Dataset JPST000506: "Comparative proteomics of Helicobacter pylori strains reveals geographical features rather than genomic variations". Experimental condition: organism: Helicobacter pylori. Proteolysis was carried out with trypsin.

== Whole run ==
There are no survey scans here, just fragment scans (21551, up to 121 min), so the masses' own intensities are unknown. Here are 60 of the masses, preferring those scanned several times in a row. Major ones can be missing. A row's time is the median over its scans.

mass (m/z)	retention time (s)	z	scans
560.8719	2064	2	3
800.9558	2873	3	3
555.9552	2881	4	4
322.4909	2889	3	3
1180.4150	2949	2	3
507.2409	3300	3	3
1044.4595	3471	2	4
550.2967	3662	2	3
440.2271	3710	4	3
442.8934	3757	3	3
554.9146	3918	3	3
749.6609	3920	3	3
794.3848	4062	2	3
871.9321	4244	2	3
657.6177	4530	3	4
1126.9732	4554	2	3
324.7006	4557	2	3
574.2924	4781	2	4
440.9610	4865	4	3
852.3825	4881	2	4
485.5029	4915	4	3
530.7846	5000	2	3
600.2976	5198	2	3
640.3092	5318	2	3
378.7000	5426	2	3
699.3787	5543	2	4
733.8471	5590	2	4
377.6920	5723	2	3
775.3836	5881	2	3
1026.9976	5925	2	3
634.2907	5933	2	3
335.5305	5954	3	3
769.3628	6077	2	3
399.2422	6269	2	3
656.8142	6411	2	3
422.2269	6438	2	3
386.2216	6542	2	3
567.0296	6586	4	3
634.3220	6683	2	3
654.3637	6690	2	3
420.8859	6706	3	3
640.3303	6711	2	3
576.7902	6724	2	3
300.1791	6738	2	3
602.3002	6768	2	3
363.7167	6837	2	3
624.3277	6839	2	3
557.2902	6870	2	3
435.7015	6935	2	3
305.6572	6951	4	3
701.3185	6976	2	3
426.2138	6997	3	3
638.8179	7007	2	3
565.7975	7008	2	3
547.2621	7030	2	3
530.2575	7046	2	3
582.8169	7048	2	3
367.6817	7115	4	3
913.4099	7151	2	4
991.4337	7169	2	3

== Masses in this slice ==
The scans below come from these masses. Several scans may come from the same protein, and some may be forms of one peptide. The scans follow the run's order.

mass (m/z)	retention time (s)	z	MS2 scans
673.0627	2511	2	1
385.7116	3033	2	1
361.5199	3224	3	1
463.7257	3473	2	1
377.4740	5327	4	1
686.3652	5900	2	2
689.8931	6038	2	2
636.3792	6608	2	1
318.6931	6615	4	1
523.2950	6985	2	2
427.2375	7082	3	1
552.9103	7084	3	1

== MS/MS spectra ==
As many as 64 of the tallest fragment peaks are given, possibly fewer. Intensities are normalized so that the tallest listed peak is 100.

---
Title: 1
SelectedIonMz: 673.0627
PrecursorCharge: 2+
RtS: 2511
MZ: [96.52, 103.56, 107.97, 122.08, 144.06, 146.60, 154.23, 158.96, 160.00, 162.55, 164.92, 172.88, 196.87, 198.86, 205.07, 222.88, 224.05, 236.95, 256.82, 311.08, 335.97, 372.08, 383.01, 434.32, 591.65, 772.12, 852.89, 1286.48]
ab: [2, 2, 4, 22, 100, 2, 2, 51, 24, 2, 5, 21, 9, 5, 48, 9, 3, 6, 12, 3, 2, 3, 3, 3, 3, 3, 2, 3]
Peptide: not identified

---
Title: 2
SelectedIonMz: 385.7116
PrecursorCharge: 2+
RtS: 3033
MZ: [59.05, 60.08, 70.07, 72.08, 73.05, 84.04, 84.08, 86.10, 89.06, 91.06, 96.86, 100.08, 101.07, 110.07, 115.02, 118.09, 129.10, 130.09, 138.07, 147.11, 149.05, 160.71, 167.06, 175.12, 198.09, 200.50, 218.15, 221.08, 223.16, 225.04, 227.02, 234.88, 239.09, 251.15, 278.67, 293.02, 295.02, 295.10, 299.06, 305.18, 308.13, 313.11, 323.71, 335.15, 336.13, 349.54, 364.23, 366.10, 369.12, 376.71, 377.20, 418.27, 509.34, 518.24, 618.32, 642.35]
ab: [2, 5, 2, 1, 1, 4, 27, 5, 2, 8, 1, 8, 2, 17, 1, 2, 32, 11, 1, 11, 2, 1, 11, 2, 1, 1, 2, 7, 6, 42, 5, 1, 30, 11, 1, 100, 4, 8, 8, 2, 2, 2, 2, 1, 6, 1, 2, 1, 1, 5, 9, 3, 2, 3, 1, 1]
Peptide: QSHLSAK
ID confidence: 0.98
From: Beta sliding clamp (B0X64_10510, A0A4Y4XE32)
Ions assigned: 147.11 [y1], 218.15 [y2], 305.18 [y3], 418.27 [y4], 129.10 [y1-H2O], 130.09 [y1-NH3], 198.09 [b2-H2O], 335.15 [b3-H2O], 336.13 [b3-NH3], 101.07 [a1], 376.71 [parent-H2O^2], 377.20 [parent-NH3^2], 84.04 [Q-NH3 immonium], 84.08 [K-NH3 immonium], 86.10 [L/I immonium], 110.07 [H immonium]

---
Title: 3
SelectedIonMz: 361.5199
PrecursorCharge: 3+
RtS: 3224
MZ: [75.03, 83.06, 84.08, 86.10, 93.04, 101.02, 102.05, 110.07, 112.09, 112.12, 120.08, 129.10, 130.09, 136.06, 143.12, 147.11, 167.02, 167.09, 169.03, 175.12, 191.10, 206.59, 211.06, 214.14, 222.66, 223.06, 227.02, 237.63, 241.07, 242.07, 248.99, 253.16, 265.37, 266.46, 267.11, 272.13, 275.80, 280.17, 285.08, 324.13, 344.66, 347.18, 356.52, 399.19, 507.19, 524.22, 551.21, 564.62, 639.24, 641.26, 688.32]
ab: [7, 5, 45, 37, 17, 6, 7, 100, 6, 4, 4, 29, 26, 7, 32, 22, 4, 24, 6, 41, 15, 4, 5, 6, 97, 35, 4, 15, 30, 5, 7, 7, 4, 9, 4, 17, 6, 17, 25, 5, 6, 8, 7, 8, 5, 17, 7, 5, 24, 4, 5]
Peptide: RDHDDLRR
ID confidence: 0.50
From: Alpha-(1,3)-fucosyltransferase (fucTa, Q9L8S4), if the peptide is right
Ions assigned: 175.12 [y1], 222.66 [y3^2], 280.17 [y4^2], 272.13 [b2], 524.22 [b4], 639.24 [b5], 214.14 [y3-NH3^2], 507.19 [b4-NH3], 86.10 [L/I immonium], 110.07 [H immonium], 112.09 [R-NH3 immonium]

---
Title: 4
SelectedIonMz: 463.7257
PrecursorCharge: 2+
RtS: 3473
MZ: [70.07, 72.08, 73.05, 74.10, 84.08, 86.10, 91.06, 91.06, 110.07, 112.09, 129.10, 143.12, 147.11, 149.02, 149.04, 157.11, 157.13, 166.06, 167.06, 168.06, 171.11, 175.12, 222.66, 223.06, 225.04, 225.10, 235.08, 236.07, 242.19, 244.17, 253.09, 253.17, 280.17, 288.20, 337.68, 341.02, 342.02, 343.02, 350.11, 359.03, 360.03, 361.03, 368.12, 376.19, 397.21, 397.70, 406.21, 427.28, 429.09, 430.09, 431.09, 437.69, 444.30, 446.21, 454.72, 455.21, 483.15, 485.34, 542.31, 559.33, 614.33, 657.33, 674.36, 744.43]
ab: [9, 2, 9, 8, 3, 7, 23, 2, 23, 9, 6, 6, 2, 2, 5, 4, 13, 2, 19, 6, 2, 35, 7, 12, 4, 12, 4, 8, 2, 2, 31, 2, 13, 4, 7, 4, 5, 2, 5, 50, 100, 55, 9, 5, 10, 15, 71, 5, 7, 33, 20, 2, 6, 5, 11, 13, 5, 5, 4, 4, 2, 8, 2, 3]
Peptide: DHDDLRR
ID confidence: 0.95
From: Alpha-(1,3)-fucosyltransferase (fucTa, Q9L8S4)
Ions assigned: 175.12 [y1], 444.30 [y3], 559.33 [y4], 280.17 [y4^2], 674.36 [y5], 337.68 [y5^2], 406.21 [y6^2], 253.09 [b2], 368.12 [b3], 483.15 [b4], 157.11 [y1-H2O], 427.28 [y3-NH3], 542.31 [y4-NH3], 657.33 [y5-NH3], 397.21 [y6-H2O^2], 397.70 [y6-NH3^2], 235.08 [b2-H2O], 350.11 [b3-H2O], 225.10 [a2], 454.72 [parent-H2O^2], 455.21 [parent-NH3^2], 86.10 [L/I immonium], 110.07 [H immonium], 112.09 [R-NH3 immonium]

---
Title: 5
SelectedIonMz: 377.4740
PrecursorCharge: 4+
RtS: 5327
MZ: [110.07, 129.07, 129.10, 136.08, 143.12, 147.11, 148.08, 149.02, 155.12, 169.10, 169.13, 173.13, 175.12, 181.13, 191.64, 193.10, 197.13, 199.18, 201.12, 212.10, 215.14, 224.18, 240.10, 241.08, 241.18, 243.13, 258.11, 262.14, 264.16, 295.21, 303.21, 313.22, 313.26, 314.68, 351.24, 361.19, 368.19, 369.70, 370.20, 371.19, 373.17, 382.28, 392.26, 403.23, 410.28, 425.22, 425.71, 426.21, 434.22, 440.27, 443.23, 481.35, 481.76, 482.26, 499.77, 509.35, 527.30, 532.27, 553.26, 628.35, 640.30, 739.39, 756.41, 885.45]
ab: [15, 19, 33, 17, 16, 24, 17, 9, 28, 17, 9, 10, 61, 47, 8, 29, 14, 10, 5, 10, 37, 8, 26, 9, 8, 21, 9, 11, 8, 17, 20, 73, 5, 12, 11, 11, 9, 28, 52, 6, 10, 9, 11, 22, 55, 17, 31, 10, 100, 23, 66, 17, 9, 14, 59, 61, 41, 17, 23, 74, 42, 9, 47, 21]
Peptide: KIAPVIEQTSHKR
ID confidence: 0.99
From: Beta sliding clamp (B0X64_10510, A0A4Y4XE32)
Ions assigned: 175.12 [y1], 303.21 [y2], 440.27 [y3], 527.30 [y4], 264.16 [y4^2], 628.35 [y5], 314.68 [y5^2], 756.41 [y6], 885.45 [y7], 443.23 [y7^2], 499.77 [y8^2], 313.22 [b3], 410.28 [b4], 509.35 [b5], 739.39 [y6-NH3], 369.70 [y6-H2O^2], 370.20 [y6-NH3^2], 434.22 [y7-H2O^2], 224.18 [b2-H2O], 295.21 [b3-H2O], 392.26 [b4-H2O], 197.13 [b4-NH3^2], 382.28 [a4], 481.35 [a5], 169.10 [internal-AP], 215.14 [internal-IE-CO], 240.10 [internal-EQ-H2O], 243.13 [internal-IE], 258.11 [internal-EQ], 371.19 [internal-IEQ], 110.07 [H immonium]

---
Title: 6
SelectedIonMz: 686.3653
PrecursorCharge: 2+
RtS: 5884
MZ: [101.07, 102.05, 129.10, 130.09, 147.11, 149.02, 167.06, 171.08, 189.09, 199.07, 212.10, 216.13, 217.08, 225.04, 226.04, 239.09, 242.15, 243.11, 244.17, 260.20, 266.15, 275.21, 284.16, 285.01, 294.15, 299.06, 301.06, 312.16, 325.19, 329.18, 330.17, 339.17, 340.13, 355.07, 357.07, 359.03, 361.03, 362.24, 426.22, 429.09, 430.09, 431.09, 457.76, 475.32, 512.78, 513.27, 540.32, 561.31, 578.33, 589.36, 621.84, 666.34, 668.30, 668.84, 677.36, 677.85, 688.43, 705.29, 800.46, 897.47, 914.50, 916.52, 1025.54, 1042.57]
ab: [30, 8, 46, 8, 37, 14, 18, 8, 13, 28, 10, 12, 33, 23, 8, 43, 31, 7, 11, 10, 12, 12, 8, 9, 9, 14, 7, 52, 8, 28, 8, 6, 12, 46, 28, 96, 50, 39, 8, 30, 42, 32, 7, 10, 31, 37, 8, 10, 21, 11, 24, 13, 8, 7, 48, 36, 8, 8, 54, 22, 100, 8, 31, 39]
Peptide: ESLQNNPNLSKK
ID confidence: 0.99
From: Hydrogenase/urease maturation factor HypB (hypB, Q9ZKU8)
Ions assigned: 147.11 [y1], 275.21 [y2], 362.24 [y3], 475.32 [y4], 589.36 [y5], 800.46 [y7], 914.50 [y8], 457.76 [y8^2], 1042.57 [y9], 578.33 [y10^2], 621.84 [y11^2], 217.08 [b2], 330.17 [b3], 129.10 [y1-H2O], 130.09 [y1-NH3], 897.47 [y8-NH3], 1025.54 [y9-NH3], 512.78 [y9-H2O^2], 513.27 [y9-NH3^2], 199.07 [b2-H2O], 312.16 [b3-H2O], 668.30 [b6-H2O], 102.05 [a1], 189.09 [a2], 677.36 [parent-H2O^2], 677.85 [parent-NH3^2], 212.10 [internal-NP], 216.13 [internal-SK], 242.15 [internal-LQ], 243.11 [internal-QN], 325.19 [internal-PNL], 329.18 [internal-SLQ], 540.32 [internal-PNLSK], 101.07 [Q immonium]

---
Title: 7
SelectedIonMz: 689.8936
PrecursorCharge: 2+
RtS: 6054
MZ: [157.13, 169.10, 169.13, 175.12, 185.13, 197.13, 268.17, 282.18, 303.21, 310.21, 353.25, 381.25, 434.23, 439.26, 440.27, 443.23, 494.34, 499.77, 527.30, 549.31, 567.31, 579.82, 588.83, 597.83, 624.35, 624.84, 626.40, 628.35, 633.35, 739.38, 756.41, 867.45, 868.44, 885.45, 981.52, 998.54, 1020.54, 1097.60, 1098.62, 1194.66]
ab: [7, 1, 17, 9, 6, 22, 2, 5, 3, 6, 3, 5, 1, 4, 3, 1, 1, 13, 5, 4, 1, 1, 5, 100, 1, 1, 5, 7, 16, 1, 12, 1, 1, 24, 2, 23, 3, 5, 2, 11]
Compared with scan 5, the neutral mass is about 128.09 Da lighter. The peaks in common include scan 5's y2, y3, y4, y5, y6, y7, y7^2 and y8^2. Moved by the same mass: that scan's b3 to 185.13 (b2 here), b4 to 282.18 (b3 here), b5 to 381.25 (b4 here).
Peptide: IAPVIEQTSHKR
ID confidence: 0.99
From: Beta sliding clamp (B0X64_10510, A0A4Y4XE32)
Ions assigned: 175.12 [y1], 303.21 [y2], 440.27 [y3], 527.30 [y4], 628.35 [y5], 756.41 [y6], 885.45 [y7], 443.23 [y7^2], 998.54 [y8], 499.77 [y8^2], 1097.60 [y9], 549.31 [y9^2], 1194.66 [y10], 597.83 [y10^2], 633.35 [y11^2], 185.13 [b2], 282.18 [b3], 381.25 [b4], 494.34 [b5], 739.38 [y6-NH3], 434.23 [y7-H2O^2], 588.83 [y10-H2O^2], 624.35 [y11-H2O^2], 624.84 [y11-NH3^2], 157.13 [a2], 353.25 [a4], 169.10 [internal-AP], 169.13 [internal-PV-CO], 197.13 [internal-PV], 268.17 [internal-APV], 310.21 [internal-PVI], 439.26 [internal-PVIE], 567.31 [internal-PVIEQ]

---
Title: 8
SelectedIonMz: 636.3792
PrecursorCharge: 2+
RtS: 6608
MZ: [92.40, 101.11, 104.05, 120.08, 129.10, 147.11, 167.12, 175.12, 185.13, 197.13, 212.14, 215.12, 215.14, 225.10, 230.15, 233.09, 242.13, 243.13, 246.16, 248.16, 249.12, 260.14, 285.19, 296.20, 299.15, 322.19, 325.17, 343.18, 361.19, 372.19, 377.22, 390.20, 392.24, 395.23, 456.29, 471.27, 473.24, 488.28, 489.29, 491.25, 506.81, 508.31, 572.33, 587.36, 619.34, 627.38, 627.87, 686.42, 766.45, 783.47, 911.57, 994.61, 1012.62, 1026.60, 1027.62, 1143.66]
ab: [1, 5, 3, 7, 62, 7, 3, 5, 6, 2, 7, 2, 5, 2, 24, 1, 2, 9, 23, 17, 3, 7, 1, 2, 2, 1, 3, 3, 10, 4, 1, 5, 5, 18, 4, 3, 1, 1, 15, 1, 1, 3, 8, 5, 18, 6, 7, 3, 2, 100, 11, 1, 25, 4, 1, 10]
Peptide: KMTKPVVIEAR
ID confidence: 0.99
From: SPOR domain-containing protein (F7218_00255, A0A7K1NY59)
Ions assigned: 175.12 [y1], 246.16 [y2], 488.28 [y4], 587.36 [y5], 686.42 [y6], 783.47 [y7], 392.24 [y7^2], 911.57 [y8], 456.29 [y8^2], 1012.62 [y9], 506.81 [y9^2], 1143.66 [y10], 572.33 [y10^2], 260.14 [b2], 361.19 [b3], 489.29 [b4], 1026.60 [b9], 766.45 [y7-NH3], 994.61 [y9-H2O], 242.13 [b2-H2O], 343.18 [b3-H2O], 471.27 [b4-H2O], 101.11 [a1], 627.38 [parent-H2O^2], 627.87 [parent-NH3^2], 197.13 [internal-PV], 212.14 [internal-TK-H2O], 215.14 [internal-IE-CO], 230.15 [internal-TK], 233.09 [internal-MT], 243.13 [internal-IE], 296.20 [internal-PVV], 104.05 [M immonium]

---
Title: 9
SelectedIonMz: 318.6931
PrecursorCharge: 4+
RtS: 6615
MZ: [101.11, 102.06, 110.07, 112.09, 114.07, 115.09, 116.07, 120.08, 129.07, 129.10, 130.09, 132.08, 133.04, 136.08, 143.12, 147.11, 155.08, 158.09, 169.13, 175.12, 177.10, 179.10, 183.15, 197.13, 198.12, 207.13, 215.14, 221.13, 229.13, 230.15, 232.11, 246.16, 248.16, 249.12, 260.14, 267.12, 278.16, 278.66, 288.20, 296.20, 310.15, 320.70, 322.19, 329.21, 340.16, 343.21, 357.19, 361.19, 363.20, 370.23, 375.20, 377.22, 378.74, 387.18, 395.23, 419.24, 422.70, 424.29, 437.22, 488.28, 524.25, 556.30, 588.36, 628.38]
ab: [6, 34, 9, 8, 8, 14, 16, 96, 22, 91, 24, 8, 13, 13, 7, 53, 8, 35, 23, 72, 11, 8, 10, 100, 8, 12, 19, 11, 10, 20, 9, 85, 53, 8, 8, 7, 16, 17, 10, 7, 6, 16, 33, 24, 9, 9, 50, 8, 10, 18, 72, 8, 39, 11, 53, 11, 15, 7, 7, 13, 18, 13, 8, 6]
Same neutral mass as scan 8, in a different charge state and at about the same time. Recurring here: scan 8's b2, b3, y1, y2 and y4.
Peptide: KMTKPVVIEAR
ID confidence: 0.99
From: SPOR domain-containing protein (F7218_00255, A0A7K1NY59)
Ions assigned: 175.12 [y1], 246.16 [y2], 375.20 [y3], 488.28 [y4], 260.14 [b2], 361.19 [b3], 343.21 [b6^2], 158.09 [y1-NH3], 229.13 [y2-NH3], 357.19 [y3-H2O], 179.10 [y3-H2O^2], 101.11 [a1], 296.20 [internal-PVV], 424.29 [internal-KPVV], 102.06 [E immonium], 112.09 [R-NH3 immonium]

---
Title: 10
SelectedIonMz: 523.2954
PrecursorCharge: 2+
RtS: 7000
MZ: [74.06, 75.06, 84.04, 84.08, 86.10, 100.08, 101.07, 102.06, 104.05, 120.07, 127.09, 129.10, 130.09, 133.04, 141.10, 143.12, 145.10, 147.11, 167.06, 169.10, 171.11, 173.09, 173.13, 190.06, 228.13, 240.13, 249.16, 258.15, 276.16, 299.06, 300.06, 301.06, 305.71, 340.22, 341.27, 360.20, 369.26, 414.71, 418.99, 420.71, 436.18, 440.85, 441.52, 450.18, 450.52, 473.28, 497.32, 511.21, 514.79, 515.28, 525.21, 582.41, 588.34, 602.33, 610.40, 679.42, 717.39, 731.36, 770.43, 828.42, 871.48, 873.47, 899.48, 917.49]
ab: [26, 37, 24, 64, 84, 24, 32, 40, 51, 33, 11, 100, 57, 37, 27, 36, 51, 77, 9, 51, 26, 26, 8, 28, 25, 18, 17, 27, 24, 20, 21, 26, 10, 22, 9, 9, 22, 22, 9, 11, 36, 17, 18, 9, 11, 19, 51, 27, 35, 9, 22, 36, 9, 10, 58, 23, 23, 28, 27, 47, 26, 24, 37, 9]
Peptide: RVIQLC(+57.02)EK
ID confidence: 0.95
From: Ferrochelatase (HGK51_04890, A0ABD7CCV2)
Ions assigned: 147.11 [y1], 276.16 [y2], 436.18 [y3], 369.26 [b3], 497.32 [b4], 249.16 [b4^2], 610.40 [b5], 305.71 [b5^2], 770.43 [b6], 899.48 [b7], 129.10 [y1-H2O], 130.09 [y1-NH3], 258.15 [y2-H2O], 871.48 [y7-H2O], 341.27 [a3], 582.41 [a5], 514.79 [parent-NH3^2], 84.04 [E-H2O immonium], 84.08 [K-NH3 immonium], 86.10 [L/I immonium], 101.07 [Q immonium], 102.06 [E immonium], 133.04 [C(cam) immonium]

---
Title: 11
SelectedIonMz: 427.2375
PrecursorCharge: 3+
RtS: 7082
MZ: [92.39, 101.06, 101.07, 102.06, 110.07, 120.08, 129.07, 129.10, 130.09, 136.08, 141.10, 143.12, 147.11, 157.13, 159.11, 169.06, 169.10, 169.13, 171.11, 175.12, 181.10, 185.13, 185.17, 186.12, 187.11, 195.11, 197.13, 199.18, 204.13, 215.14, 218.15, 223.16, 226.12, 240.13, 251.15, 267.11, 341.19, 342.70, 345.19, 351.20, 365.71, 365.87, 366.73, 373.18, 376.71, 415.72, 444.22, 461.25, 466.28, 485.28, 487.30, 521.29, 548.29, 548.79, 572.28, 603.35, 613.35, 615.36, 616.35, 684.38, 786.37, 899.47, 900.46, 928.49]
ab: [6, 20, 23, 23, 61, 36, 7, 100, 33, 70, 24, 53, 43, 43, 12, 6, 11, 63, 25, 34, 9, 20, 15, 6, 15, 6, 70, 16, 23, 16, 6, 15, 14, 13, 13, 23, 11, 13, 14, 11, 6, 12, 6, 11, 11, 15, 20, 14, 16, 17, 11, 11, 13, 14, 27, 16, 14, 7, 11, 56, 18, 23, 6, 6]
Against scan 7, this peptide measures about 99.08 Da lighter. The peaks in common include scan 7's b2. Shifted by that mass, divided by the ion's charge: that scan's y3 to 341.19 (y2 here), y7 to 786.37 (y6 here), y8 to 899.47 (y7 here), y10^2 to 548.29 (y9^2 here).
Peptide: IAPVIEQTSH(+57.02)K
ID confidence: 0.60
From: Beta sliding clamp (B0X64_10510, A0A4Y4XE32), if the peptide is right
Ions assigned: 147.11 [y1], 341.19 [y2], 786.37 [y6], 899.47 [y7], 548.29 [y9^2], 365.87 [y9^3], 185.13 [b2], 129.10 [y1-H2O], 130.09 [y1-NH3], 157.13 [a2], 101.07 [Q immonium], 102.06 [E immonium], 110.07 [H immonium], 548.79 [y9^2 M+1]

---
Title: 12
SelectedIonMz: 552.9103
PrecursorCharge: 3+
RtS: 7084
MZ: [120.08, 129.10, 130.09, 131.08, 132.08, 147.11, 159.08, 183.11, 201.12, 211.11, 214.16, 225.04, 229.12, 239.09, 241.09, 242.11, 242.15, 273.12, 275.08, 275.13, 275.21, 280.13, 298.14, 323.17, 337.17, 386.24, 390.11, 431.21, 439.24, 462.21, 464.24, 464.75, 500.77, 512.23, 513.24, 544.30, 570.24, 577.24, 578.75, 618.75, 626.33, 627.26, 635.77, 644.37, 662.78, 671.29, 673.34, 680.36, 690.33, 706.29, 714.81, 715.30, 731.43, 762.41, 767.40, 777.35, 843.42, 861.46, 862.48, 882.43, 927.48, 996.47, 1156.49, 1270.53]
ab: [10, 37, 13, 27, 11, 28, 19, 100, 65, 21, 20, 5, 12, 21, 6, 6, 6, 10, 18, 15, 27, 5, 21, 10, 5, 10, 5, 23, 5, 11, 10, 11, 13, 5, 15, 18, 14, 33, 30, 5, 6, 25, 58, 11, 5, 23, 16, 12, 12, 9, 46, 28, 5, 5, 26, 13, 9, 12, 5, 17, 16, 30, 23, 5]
Peptide: EVSANC(+57.02)NDSEFEKK
ID confidence: 0.99
From: a variant or close relative of Anthranilate synthase component 1 (trpE, O25869)
Ions assigned: 147.11 [y1], 275.21 [y2], 680.36 [y5], 767.40 [y6], 882.43 [y7], 996.47 [y8], 1156.49 [y9], 578.75 [y9^2], 1270.53 [y10], 635.77 [y10^2], 671.29 [y11^2], 714.81 [y12^2], 229.12 [b2], 129.10 [y1-H2O], 130.09 [y1-NH3], 386.24 [y3-H2O], 570.24 [y9-NH3^2], 627.26 [y10-NH3^2], 662.78 [y11-NH3^2], 706.29 [y12-NH3^2], 211.11 [b2-H2O], 298.14 [b3-H2O], 201.12 [a2], 131.08 [internal-SA-CO], 159.08 [internal-SA], 273.12 [internal-SAN], 275.08 [internal-NC(+57.02)], 390.11 [internal-C(+57.02)ND], 120.08 [F immonium]

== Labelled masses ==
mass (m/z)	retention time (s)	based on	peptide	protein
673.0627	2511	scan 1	not assigned	-
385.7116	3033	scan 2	QSHLSAK	Beta sliding clamp (A0A4Y4XE32)
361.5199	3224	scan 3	RDHDDLRR (uncertain)	fucTa, if the peptide is right
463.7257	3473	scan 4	DHDDLRR	fucTa
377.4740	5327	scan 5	KIAPVIEQTSHKR	Beta sliding clamp (A0A4Y4XE32)
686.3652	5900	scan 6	ESLQNNPNLSKK	hypB
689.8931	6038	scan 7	IAPVIEQTSHKR	Beta sliding clamp (A0A4Y4XE32)
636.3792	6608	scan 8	KMTKPVVIEAR	SPOR domain-containing protein (A0A7K1NY59)
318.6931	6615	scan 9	KMTKPVVIEAR	SPOR domain-containing protein (A0A7K1NY59)
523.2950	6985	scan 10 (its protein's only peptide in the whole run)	RVIQLC(+57.02)EK	Ferrochelatase (A0ABD7CCV2) (rests on one peptide)
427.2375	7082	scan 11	IAPVIEQTSH(+57.02)K (uncertain)	Beta sliding clamp (A0A4Y4XE32), if the peptide is right
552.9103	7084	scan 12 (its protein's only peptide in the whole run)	EVSANC(+57.02)NDSEFEKK	a variant or close relative of trpE (rests on one peptide)

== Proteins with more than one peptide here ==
- Scans 2, 5 and 7: 3 peptides of Beta sliding clamp (B0X64_10510, A0A4Y4XE32). These scans cover residues 140-152 and 358-364 of its 374 residues. Scan 11 may belong here too.